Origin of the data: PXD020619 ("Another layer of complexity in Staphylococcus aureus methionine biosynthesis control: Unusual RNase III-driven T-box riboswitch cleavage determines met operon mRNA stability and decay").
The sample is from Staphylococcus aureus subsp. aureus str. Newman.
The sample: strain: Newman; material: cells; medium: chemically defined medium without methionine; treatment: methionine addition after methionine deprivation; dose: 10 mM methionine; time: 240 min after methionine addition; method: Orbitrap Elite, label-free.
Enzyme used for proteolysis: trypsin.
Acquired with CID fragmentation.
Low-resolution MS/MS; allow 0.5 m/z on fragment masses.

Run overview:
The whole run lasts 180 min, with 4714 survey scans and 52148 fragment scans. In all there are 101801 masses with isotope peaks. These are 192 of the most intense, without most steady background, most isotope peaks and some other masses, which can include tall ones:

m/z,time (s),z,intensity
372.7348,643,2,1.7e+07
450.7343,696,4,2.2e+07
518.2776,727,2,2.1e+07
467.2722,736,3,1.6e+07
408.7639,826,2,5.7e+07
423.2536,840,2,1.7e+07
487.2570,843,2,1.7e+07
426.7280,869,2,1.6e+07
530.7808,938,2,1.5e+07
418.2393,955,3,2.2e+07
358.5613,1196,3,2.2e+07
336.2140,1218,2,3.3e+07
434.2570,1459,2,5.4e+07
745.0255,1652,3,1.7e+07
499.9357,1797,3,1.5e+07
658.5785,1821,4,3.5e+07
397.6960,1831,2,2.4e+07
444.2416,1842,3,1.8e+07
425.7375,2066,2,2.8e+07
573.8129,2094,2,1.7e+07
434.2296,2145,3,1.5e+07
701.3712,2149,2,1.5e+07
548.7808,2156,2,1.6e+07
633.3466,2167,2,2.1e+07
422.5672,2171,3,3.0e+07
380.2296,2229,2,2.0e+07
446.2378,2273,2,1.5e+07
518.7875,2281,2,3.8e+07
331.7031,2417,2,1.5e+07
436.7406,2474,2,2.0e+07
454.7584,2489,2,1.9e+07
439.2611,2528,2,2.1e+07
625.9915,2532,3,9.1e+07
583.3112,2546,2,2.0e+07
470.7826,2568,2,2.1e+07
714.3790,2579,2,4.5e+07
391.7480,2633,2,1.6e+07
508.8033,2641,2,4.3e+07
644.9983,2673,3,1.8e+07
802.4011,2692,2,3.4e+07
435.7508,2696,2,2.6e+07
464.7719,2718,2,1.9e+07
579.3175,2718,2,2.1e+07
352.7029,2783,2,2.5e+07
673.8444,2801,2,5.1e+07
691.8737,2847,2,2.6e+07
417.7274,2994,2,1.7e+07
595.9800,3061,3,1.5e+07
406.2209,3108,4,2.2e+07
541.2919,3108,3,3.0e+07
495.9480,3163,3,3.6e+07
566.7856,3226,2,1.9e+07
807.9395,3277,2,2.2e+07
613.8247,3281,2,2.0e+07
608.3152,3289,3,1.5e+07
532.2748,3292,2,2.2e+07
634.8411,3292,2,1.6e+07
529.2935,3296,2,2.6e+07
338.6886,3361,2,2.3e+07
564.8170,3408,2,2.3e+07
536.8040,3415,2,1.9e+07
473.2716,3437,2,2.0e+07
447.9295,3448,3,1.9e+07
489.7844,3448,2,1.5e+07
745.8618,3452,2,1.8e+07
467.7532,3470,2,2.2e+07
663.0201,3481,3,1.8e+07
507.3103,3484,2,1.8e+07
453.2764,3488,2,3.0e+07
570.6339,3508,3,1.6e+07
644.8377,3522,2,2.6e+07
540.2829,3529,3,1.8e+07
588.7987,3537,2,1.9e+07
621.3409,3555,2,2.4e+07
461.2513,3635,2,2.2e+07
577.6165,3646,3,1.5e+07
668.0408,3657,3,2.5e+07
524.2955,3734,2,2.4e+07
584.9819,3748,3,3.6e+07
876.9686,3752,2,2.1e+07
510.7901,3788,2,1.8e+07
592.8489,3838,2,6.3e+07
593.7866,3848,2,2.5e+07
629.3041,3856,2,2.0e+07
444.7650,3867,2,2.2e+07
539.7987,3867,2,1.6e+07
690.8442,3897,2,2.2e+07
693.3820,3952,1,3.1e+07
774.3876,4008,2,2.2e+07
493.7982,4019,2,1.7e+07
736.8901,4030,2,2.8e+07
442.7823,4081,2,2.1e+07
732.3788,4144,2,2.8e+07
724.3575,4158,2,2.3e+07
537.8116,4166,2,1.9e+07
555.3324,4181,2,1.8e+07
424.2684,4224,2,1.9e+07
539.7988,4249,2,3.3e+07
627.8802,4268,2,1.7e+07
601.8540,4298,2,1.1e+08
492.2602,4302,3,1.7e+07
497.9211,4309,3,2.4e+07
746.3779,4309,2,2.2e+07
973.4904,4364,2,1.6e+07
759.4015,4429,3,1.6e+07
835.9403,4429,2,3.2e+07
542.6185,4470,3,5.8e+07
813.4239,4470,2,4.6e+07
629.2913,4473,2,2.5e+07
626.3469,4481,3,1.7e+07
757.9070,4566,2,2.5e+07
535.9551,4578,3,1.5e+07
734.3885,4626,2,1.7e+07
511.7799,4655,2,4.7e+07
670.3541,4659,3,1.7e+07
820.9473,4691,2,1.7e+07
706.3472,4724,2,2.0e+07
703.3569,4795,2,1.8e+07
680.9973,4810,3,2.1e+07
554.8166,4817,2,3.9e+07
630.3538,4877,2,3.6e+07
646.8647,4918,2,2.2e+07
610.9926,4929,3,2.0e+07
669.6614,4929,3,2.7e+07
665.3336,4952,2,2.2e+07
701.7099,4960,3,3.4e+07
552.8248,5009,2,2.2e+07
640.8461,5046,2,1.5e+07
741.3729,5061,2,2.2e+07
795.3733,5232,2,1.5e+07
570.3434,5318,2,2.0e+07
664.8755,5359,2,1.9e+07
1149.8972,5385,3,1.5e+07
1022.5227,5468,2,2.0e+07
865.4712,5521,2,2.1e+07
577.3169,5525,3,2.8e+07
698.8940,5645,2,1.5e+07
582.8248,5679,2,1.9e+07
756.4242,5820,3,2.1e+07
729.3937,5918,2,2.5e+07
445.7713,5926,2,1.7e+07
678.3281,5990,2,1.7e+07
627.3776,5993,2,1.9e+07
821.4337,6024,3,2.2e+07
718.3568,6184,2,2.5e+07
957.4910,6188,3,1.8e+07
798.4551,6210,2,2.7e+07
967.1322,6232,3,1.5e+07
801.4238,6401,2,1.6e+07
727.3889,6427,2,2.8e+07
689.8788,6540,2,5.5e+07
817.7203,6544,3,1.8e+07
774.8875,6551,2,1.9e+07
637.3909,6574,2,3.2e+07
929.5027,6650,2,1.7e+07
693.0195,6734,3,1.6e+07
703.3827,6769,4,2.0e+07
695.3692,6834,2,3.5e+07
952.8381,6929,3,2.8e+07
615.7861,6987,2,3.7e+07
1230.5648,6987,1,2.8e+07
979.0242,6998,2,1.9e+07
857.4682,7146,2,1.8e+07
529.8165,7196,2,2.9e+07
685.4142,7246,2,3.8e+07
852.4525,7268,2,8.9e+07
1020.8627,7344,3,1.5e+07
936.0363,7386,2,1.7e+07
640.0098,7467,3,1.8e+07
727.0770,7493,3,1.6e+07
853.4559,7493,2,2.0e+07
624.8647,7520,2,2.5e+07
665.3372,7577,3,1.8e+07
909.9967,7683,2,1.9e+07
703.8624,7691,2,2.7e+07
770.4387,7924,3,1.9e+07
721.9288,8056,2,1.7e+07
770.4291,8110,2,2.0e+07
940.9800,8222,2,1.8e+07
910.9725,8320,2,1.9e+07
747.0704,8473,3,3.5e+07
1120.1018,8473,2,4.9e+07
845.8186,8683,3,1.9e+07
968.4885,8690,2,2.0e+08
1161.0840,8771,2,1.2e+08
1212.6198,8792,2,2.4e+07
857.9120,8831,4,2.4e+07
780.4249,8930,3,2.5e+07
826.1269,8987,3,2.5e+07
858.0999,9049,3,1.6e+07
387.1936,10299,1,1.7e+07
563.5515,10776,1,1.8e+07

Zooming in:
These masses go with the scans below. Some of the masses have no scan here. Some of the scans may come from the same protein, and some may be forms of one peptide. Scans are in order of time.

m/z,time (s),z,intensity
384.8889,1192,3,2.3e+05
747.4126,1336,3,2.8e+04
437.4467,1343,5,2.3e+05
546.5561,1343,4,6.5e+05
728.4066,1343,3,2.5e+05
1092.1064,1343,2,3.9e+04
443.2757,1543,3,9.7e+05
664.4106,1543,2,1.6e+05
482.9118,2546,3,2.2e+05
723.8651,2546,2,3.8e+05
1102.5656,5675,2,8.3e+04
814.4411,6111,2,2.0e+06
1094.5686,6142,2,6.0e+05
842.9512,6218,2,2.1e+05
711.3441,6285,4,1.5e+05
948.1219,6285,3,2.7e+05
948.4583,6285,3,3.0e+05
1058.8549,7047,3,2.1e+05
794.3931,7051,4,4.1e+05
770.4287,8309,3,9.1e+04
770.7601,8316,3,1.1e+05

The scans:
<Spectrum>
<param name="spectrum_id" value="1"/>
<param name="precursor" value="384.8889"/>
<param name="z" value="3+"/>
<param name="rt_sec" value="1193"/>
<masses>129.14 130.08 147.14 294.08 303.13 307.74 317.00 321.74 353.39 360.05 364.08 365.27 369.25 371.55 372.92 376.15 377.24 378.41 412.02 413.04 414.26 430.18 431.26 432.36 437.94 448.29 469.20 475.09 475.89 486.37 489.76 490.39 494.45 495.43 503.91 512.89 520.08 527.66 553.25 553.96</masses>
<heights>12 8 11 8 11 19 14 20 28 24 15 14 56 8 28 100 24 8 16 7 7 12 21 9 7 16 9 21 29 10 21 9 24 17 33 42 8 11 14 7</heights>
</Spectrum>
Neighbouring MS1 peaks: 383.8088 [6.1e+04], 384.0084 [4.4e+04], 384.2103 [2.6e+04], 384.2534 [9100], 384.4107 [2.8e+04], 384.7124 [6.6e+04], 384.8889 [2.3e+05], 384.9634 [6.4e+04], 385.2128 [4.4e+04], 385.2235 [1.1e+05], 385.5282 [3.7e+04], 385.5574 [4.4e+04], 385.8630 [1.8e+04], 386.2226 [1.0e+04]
Proposed peptide: RKYPNISFK
P(correct): 99%
Peak annotations:
- a1 or y1-H2O, 129.14
- y1, 147.14
- y2, 294.08
- y6++, 353.39
- b7++ or b3-H2O, 430.18
- b3-NH3, 431.26
- b3, 448.29
- b8++, 503.91

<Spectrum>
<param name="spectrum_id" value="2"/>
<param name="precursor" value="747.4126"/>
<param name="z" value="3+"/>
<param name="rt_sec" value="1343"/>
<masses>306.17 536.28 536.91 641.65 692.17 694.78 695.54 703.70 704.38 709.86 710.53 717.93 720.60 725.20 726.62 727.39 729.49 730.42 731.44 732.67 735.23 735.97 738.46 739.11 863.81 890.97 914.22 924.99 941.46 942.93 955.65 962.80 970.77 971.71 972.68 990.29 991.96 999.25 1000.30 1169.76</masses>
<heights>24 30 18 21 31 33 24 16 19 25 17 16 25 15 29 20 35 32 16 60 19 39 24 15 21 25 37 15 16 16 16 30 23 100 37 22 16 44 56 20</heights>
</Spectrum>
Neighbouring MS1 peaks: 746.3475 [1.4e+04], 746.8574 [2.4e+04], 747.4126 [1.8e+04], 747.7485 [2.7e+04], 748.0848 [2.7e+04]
Proposed peptide: (cam)-IKDTTNKPVDTSRPTVVSPK
P(correct): 55%
Not ruled out: IK(cam)DTTNKPVDTSRPTVVSPK 10%
Peak annotations (best match):
- y10++, 536.28
- y13++, 692.17
- y7-NH3, 710.53
- y16++, 863.81
- y17++, 914.22
- b8 or b17++, 955.65
- y9, 970.77
- y18++, 971.71
- b18-H2O++, 990.29
- b18++, 999.25
- b10, 1169.76

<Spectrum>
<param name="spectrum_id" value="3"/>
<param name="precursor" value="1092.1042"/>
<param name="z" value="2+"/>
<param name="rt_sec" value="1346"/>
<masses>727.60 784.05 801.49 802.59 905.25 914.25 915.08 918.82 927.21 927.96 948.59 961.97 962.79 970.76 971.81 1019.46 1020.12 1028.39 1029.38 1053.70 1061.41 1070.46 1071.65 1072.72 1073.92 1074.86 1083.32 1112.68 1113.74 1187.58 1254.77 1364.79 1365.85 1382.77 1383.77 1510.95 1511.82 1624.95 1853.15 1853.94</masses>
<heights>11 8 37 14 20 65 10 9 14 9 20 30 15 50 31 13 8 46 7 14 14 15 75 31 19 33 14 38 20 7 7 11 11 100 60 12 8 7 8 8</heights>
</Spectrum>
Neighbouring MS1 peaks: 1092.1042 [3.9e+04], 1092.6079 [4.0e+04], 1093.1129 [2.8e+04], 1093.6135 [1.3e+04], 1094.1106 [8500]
Proposed peptide: IKDTTNKPVDTSRPTVVSPK
P(correct): 99%
Peak annotations:
- y7, 727.60
- b7, 801.49
- b7 13C, 802.59
- y17-H2O++, 905.25
- y17++, 914.25
- b17++, 927.21
- y9 or b18++, 970.76
- y10-H2O, 1053.70
- y10, 1071.65
- y10 13C, 1072.72
- precursor-H2O++, 1083.32
- b10, 1112.68
- b10 13C, 1113.74
- y13-H2O, 1364.79
- y13-NH3, 1365.85
- y13, 1382.77
- y13 13C, 1383.77
- y14, 1510.95
- y14 13C, 1511.82
- y15, 1624.95
- b17, 1853.15

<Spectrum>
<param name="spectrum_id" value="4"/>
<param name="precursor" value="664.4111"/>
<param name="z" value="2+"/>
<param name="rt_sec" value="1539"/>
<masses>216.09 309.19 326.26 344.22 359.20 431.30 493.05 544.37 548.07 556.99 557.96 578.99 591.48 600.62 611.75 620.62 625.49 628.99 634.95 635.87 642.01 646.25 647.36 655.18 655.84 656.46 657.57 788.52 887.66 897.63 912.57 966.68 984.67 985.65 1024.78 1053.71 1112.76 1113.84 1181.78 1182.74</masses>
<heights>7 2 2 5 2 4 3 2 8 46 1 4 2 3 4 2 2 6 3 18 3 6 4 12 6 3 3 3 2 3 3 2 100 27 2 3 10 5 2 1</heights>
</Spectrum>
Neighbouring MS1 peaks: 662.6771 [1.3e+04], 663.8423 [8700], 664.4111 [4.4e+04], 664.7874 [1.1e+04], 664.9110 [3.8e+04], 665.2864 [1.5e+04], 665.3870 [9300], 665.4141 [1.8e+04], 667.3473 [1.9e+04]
Proposed peptide: SKKPVMLIGVGAK
P(correct): 99%
Peak annotations:
- b2, 216.09
- b3-H2O, 326.26
- b3, 344.22
- y5, 431.30
- y10++, 493.05
- y6, 544.37
- y11++, 556.99
- b12++, 591.48
- precursor-H2O++, 655.18
- y7, 657.57
- y8, 788.52
- b8, 897.63
- y10, 984.67
- y10 13C, 985.65
- b10, 1053.71
- y11, 1112.76
- y11 13C, 1113.84
- b12, 1181.78
- b12 13C, 1182.74

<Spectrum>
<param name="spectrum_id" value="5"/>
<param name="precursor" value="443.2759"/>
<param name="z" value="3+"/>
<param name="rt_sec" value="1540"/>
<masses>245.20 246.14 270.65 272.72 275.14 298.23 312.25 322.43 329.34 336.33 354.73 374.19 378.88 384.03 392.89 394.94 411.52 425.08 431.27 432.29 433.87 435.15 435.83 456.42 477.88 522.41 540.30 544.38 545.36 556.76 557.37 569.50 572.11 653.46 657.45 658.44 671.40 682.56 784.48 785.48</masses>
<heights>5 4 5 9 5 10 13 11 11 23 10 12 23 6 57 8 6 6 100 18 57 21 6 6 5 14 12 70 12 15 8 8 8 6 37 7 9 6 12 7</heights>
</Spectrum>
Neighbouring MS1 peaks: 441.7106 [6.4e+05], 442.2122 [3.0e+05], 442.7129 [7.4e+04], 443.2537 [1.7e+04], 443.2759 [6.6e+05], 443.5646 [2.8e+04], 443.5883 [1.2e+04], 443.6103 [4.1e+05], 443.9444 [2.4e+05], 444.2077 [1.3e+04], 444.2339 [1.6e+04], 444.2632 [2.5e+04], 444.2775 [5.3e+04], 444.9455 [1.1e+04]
Same neutral mass as scan 4, at another charge and at about the same time. Recurring here: scan 4's y5, y6, y7 and y11++.
Proposed peptide: SKKPVMLIGVGAK
P(correct): 99%
Peak annotations:
- b5++, 270.65
- y6++, 272.72
- y3, 275.14
- y7++, 329.34
- b6++, 336.33
- y4, 374.19
- b7++, 392.89
- y5, 431.27
- y5 13C, 432.29
- b9++, 477.88
- b5-H2O, 522.41
- b5, 540.30
- y6, 544.38
- y6 13C, 545.36
- y11++, 556.76
- b6-H2O, 653.46
- y7, 657.45
- y7 13C, 658.44
- b6, 671.40
- b7, 784.48
- b7 13C, 785.48

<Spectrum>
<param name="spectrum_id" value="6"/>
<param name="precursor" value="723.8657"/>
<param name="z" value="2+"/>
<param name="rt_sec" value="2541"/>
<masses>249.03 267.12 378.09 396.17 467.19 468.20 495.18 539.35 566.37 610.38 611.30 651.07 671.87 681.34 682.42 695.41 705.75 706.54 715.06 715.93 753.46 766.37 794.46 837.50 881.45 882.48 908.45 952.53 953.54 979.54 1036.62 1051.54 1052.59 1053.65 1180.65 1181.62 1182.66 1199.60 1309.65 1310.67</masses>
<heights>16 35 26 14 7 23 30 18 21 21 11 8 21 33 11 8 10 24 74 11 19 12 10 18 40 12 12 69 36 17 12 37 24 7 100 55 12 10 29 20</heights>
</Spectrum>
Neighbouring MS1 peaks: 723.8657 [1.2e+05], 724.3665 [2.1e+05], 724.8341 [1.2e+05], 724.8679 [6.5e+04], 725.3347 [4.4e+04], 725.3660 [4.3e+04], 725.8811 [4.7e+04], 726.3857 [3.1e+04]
Proposed peptide: HEEVASLAAAGYTK
P(correct): 99%
Peak annotations:
- b2-H2O, 249.03
- b2, 267.12
- b3-H2O, 378.09
- b3, 396.17
- a4, 467.19
- y4, 468.20
- b4, 495.18
- y5, 539.35
- b5, 566.37
- y6, 610.38
- y6 13C, 611.30
- b13++, 651.07
- y7, 681.34
- y7 13C, 682.42
- precursor-H2O++, 715.06
- b7, 766.37
- y8, 794.46
- b8, 837.50
- y9, 881.45
- y9 13C, 882.48
- b9, 908.45
- y10, 952.53
- y10 13C, 953.54
- b10, 979.54
- b11, 1036.62
- y11, 1051.54
- y11 13C, 1052.59
- y12, 1180.65
- y12 13C, 1181.62
- b12, 1199.60
- y13, 1309.65
- y13 13C, 1310.67

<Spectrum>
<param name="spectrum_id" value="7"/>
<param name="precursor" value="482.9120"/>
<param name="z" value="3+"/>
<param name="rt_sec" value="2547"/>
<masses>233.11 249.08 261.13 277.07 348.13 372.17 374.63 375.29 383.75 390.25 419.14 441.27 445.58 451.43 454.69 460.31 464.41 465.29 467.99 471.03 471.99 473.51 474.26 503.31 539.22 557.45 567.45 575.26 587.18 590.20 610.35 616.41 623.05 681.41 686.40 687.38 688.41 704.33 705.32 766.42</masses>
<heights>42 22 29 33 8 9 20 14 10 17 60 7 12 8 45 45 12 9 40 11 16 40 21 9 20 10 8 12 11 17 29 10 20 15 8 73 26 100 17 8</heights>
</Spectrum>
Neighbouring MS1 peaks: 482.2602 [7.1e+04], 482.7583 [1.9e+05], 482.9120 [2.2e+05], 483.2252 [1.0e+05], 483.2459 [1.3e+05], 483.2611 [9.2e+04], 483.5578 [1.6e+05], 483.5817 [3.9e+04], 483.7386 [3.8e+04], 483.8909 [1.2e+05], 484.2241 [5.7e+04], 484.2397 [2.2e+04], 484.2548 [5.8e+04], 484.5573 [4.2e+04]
Same neutral mass as scan 6, in a different charge state and at about the same time. Shared peaks include scan 6's b7, y5, y6 and y7.
Proposed peptide: HEEVASLAAAGYTK
P(correct): 90%
Peak annotations:
- b2-H2O, 249.08
- b7++, 383.75
- b8++, 419.14
- y9++, 441.27
- y4-NH3, 451.43
- b9++, 454.69
- y5, 539.22
- y6, 610.35
- y7, 681.41
- b7, 766.42

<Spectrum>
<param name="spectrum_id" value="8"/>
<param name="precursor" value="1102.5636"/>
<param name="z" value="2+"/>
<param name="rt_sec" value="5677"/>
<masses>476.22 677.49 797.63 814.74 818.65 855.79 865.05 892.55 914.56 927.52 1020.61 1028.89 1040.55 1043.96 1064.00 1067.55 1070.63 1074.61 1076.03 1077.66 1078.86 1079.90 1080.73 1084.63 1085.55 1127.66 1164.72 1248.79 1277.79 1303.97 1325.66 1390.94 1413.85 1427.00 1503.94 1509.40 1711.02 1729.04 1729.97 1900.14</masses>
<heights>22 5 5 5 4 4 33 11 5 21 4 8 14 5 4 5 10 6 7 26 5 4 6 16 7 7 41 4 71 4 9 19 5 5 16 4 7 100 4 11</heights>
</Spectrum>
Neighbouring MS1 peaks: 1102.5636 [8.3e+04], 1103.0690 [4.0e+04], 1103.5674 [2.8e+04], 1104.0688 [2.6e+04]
Proposed peptide: M(ox)DNVPQLILSGQTNSTALGTK
P(correct): 99%
Peak annotations:
- b4, 476.22
- y7, 677.49
- b7-NH3, 797.63
- y17++, 865.05
- y9, 892.55
- y18++, 914.56
- b8, 927.52
- y10, 1020.61
- b9, 1040.55
- y11, 1077.66
- y11 13C, 1078.86
- b10, 1127.66
- y12, 1164.72
- y13, 1277.79
- y14, 1390.94
- b13, 1413.85
- y15, 1503.94
- y17-H2O, 1711.02
- y17, 1729.04
- y17 13C, 1729.97
- b18, 1900.14

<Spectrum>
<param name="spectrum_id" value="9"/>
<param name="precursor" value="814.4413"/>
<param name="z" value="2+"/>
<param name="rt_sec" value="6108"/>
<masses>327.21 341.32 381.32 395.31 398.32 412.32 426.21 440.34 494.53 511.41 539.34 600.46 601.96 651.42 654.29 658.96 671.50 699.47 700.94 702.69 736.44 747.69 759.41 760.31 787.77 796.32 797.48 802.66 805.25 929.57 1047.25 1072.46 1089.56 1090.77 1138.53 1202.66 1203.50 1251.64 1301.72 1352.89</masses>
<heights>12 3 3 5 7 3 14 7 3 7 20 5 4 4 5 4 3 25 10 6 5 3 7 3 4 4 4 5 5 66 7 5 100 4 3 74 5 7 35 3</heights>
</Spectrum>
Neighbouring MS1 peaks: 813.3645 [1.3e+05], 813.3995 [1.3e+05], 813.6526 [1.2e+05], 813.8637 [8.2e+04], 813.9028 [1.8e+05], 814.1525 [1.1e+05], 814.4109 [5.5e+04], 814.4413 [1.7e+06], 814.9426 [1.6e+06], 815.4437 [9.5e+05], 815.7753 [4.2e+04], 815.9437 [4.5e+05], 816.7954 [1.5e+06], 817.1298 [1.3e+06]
Proposed peptide: GVAVVIC(cam)PNDLLTEK
P(correct): 99%
Peak annotations:
- b4, 327.21
- a5, 398.32
- b5, 426.21
- a6, 511.41
- b6, 539.34
- y10++, 601.96
- y11++, 651.42
- a7, 671.50
- b7, 699.47
- y12++, 700.94
- y13++, 736.44
- y8, 929.57
- y9-NH3, 1072.46
- y9, 1089.56
- b11, 1138.53
- y10, 1202.66
- y10 13C, 1203.50
- b12, 1251.64
- y11, 1301.72
- b13, 1352.89

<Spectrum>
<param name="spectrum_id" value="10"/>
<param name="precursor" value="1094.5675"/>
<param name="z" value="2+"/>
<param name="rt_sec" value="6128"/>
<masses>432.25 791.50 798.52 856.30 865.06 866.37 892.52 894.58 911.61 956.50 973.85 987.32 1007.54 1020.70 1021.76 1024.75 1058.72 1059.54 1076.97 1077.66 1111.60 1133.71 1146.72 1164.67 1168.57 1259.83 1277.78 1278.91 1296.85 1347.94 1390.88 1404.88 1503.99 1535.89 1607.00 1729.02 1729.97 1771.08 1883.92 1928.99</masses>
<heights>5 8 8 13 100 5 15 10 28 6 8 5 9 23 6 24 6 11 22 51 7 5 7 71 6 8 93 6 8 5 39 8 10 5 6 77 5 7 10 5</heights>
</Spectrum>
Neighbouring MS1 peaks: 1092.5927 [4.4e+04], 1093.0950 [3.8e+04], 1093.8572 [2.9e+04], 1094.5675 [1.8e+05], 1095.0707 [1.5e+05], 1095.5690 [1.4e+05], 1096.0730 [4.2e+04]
Against scan 8, this peptide measures about 15.99 Da lighter. Recurring here: that scan's y10, y11, y12, y13, y14, y15, y17 and y17++. Moved by the same mass: that scan's b8 to 911.61, b9 to 1024.75, b10 to 1111.60, b18 to 1883.92.
Proposed peptide: MDNVPQLILSGQTNSTALGTK
P(correct): 99%
Peak annotations:
- a4, 432.25
- y8, 791.50
- b7, 798.52
- y17-H2O++, 856.30
- y17++, 865.06
- y9, 892.52
- b8-NH3, 894.58
- b8, 911.61
- b9-NH3, 1007.54
- y10, 1020.70
- y10 13C, 1021.76
- b9, 1024.75
- y11, 1077.66
- b10, 1111.60
- y12-H2O, 1146.72
- y12, 1164.67
- b11, 1168.57
- y13-H2O, 1259.83
- y13, 1277.78
- b12, 1296.85
- y14, 1390.88
- y15, 1503.99
- y17, 1729.02
- y17 13C, 1729.97
- b17, 1771.08
- b18, 1883.92

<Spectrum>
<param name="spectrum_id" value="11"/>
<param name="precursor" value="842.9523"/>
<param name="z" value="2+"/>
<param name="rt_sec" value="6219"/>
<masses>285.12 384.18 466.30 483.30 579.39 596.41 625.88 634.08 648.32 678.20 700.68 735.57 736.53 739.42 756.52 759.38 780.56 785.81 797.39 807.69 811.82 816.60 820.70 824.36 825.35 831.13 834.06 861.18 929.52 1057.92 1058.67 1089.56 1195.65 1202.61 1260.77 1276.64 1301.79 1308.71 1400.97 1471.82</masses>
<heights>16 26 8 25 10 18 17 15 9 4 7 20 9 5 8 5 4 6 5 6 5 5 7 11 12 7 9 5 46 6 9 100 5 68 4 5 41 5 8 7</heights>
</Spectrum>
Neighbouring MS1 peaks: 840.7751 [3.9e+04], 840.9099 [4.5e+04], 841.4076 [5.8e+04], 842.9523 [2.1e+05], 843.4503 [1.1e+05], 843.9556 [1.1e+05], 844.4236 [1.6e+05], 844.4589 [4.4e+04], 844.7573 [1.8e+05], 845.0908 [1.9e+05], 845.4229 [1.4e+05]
Relative to scan 9, this peptide measures about 57.02 Da heavier. Recurring here: that scan's y8, y9, y10 and y11. Shifted by that mass: scan 9's b4 to 384.18, b5 to 483.30, b6 to 596.41, b7 to 756.52, b11 to 1195.65.
Proposed peptide: (cam)-GVAVVIC(cam)PNDLLTEK
P(correct): 80%
Peak annotations:
- b3, 285.12
- b4, 384.18
- b5-NH3, 466.30
- b5, 483.30
- b6-NH3, 579.39
- b6, 596.41
- b7-NH3, 739.42
- b7, 756.52
- y14++, 785.81
- precursor-H2O++, 834.06
- y8, 929.52
- y9, 1089.56
- b11, 1195.65
- y10, 1202.61
- y11, 1301.79
- b12, 1308.71
- y12, 1400.97
- y13, 1471.82

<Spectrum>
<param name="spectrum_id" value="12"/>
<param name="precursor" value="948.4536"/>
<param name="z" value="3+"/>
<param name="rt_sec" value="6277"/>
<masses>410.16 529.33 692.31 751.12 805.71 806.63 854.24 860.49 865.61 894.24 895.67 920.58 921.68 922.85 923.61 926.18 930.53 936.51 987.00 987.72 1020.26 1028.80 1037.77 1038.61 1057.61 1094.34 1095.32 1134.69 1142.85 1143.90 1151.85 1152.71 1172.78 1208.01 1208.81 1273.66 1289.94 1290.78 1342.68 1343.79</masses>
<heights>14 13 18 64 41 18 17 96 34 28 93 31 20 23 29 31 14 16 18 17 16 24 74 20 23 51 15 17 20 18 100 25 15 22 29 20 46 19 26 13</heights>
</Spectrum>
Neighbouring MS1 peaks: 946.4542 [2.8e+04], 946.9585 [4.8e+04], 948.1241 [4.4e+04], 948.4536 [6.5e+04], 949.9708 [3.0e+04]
Proposed peptide: YTYIDITKDNDNLTDHDLQFIER selected as M+1
P(correct): 35%
Not ruled out: YTYIDITKDNDN(deam)LTDHDLQFIER 25%; YTYIDITKDN(deam)DNLTDHDLQFIER 20%
Peak annotations (best match):
- b3-H2O, 410.16
- y8++, 529.33
- y5 or y17+++, 692.31
- y12++, 751.12
- y6 or y20+++, 805.71
- y21+++, 860.49
- y14++, 865.61
- y7, 920.58
- y7 13C, 921.68
- y15++, 922.85
- y16++, 987.00
- y17++, 1037.77
- y8, 1057.61
- y18++, 1094.34
- y19-H2O++, 1142.85
- y19++, 1151.85
- y20++, 1208.01
- y10, 1273.66
- y21++, 1289.94
- b11, 1342.68
- b11 13C, 1343.79

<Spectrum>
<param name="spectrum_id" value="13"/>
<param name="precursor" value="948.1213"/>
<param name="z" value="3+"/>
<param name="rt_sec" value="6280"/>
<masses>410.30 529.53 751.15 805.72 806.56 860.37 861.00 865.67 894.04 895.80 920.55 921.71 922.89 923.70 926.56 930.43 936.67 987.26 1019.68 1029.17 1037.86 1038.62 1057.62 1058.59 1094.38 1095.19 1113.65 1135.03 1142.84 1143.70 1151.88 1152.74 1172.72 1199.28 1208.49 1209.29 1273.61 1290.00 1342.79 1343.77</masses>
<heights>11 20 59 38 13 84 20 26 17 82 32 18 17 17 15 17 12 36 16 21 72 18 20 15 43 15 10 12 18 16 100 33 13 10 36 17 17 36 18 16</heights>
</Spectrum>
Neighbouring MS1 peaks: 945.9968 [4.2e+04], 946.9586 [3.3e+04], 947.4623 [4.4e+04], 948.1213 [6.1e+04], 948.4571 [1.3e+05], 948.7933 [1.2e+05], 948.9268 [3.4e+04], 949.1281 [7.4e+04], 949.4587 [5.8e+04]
Proposed peptide: YTYIDITKDNDNLTDHDLQFIER
P(correct): 99%
Peak annotations:
- b3-H2O, 410.30
- y8++, 529.53
- y12++, 751.15
- y6, 805.72
- y6 13C, 806.56
- y21+++, 860.37
- y14++, 865.67
- y7, 920.55
- y7 13C, 921.71
- y16++, 987.26
- b17++, 1019.68
- y17++, 1037.86
- y8, 1057.62
- y8 13C, 1058.59
- y18++, 1094.38
- b9, 1113.65
- y19-H2O++, 1142.84
- y19++, 1151.88
- y9, 1172.72
- y20-H2O++, 1199.28
- y20++, 1208.49
- y10, 1273.61
- y21++, 1290.00
- b11, 1342.79
- b11 13C, 1343.77

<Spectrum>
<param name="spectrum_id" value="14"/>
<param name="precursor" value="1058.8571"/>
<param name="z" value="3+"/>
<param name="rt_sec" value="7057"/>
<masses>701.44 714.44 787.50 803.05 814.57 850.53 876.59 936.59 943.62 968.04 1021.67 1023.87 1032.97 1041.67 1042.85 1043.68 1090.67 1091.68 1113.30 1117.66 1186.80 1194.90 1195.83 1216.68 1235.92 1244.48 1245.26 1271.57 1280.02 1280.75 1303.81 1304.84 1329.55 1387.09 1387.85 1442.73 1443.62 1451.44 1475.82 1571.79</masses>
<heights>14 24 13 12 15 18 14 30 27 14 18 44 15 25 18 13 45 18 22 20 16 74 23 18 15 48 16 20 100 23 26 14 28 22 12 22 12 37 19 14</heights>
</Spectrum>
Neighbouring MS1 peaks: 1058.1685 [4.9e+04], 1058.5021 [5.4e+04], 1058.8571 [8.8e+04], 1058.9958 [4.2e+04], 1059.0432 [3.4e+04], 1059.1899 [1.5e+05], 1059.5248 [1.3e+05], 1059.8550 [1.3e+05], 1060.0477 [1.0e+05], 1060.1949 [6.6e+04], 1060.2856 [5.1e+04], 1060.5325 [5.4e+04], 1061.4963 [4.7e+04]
Proposed peptide: LC(cam)EDVAVYNHQIEKGDNVFEIVNEAIR
P(correct): 99%
Peak annotations:
- y6, 701.44
- b7, 787.50
- y7, 814.57
- b14++, 850.53
- b16++, 936.59
- y8, 943.62
- y25+++, 968.04
- y9, 1090.67
- y9 13C, 1091.68
- y19++, 1113.30
- y20++, 1194.90
- y21++, 1244.48
- y22++, 1280.02
- y11, 1303.81
- y11 13C, 1304.84
- y23++ or b11, 1329.55
- y24++, 1387.09
- b12, 1442.73
- b12 13C, 1443.62
- y25++, 1451.44
- y13, 1475.82
- b13, 1571.79

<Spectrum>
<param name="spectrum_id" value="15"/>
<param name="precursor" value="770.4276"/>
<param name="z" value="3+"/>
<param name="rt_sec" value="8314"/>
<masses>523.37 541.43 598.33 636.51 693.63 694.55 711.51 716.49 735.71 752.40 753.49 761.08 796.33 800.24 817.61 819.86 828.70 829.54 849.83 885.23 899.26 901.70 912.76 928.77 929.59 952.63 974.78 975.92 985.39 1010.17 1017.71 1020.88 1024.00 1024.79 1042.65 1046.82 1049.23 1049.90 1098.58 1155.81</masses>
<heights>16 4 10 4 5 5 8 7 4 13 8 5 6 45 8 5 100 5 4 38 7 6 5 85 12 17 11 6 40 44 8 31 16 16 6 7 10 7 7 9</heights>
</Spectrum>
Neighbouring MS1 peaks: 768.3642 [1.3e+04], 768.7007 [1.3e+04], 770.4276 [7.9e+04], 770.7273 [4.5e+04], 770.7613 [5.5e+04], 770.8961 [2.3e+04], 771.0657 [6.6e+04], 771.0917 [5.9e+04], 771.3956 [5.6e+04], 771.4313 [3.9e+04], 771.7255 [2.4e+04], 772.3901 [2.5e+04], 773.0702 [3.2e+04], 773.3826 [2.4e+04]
Proposed peptide: IGVALSIGGPGLIHLLNGMYDAK
P(correct): 90%
Peak annotations:
- b6-H2O, 523.37
- b6, 541.43
- b7-H2O, 636.51
- b8, 711.51
- y15++, 800.24
- y16++, 828.70
- y17++, 885.23
- y18++, 928.77
- y19++, 985.39
- y20++, 1020.88
- b21++, 1046.82
- y22++, 1098.58

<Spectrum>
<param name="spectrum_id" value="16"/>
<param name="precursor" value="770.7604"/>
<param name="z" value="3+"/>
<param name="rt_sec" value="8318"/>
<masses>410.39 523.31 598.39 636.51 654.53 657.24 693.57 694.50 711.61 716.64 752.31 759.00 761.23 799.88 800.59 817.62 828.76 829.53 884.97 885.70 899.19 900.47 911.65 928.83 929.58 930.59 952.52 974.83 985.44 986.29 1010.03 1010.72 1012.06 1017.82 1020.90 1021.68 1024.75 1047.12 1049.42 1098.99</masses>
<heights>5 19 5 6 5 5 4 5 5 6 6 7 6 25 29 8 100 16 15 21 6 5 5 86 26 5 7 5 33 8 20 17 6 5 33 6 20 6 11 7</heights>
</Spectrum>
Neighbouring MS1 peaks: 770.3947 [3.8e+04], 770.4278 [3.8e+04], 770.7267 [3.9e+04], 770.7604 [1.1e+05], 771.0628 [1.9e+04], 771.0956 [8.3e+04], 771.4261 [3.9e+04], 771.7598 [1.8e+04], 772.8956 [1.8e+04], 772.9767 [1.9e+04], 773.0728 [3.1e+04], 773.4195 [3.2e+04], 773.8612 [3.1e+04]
Proposed peptide: IGVALSIGGPGLIHLLNGMYDAK selected as M+1
P(correct): 45%
Not ruled out: IGVALSIGGPGLIHLLN(deam)GMYDAK 45%
Peak annotations (best match):
- b6-H2O, 523.31
- b7-H2O, 636.51
- b7, 654.53
- b8-H2O, 693.57
- b8, 711.61
- y15++, 799.88
- y16++, 828.76
- y17++, 884.97
- y18++, 928.83
- y19++, 985.44
- y20++, 1020.90
- y9, 1024.75

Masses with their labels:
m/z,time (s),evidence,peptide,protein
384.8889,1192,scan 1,RKYPNISFK,Disulfide oxidoreductase (A0A0H3KBR1)
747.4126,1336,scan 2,(cam)-IKDTTNKPVDTSRPTVVSPK (uncertain),"poxB, if the peptide is right"
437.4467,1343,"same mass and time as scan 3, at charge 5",IKDTTNKPVDTSRPTVVSPK,poxB
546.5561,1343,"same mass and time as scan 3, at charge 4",IKDTTNKPVDTSRPTVVSPK,poxB
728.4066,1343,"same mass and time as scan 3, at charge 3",IKDTTNKPVDTSRPTVVSPK,poxB
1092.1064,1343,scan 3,IKDTTNKPVDTSRPTVVSPK,poxB
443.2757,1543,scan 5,SKKPVMLIGVGAK,poxB
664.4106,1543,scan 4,SKKPVMLIGVGAK,poxB
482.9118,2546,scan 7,HEEVASLAAAGYTK,poxB
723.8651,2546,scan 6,HEEVASLAAAGYTK,poxB
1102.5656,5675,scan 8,M(ox)DNVPQLILSGQTNSTALGTK,poxB
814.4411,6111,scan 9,GVAVVIC(cam)PNDLLTEK,poxB
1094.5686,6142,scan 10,MDNVPQLILSGQTNSTALGTK,poxB
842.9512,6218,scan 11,(cam)-GVAVVIC(cam)PNDLLTEK (uncertain),"poxB, if the peptide is right"
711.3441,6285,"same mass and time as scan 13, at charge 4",YTYIDITKDNDNLTDHDLQFIER,Disulfide oxidoreductase (A0A0H3KBR1)
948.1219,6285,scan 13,YTYIDITKDNDNLTDHDLQFIER,Disulfide oxidoreductase (A0A0H3KBR1)
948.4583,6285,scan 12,YTYIDITKDNDNLTDHDLQFIER selected as M+1 (only a guess),"Disulfide oxidoreductase (A0A0H3KBR1), if the peptide is right"
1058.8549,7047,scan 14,LC(cam)EDVAVYNHQIEKGDNVFEIVNEAIR,poxB
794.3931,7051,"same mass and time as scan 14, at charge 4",LC(cam)EDVAVYNHQIEKGDNVFEIVNEAIR,poxB
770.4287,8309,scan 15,IGVALSIGGPGLIHLLNGMYDAK,poxB
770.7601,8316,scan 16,IGVALSIGGPGLIHLLNGMYDAK selected as M+1 (uncertain),poxB

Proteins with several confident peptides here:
- Scans 1 and 13: 2 peptides of Disulfide oxidoreductase (NWMN_0808, A0A0H3KBR1). These scans cover residues 42-73 of its 112 residues. Scan 12 may belong here too.
- Scans 3, 4, 5, 6, 7, 8, 9, 10, 14, 15 and 16: 7 peptides of Pyruvate oxidase (poxB, A0A0H3KIX5). These scans cover residues 51-64, 69-112, 122-148, 155-189 and 203-215 of its 579 residues. Scans 2 and 11 may belong here too.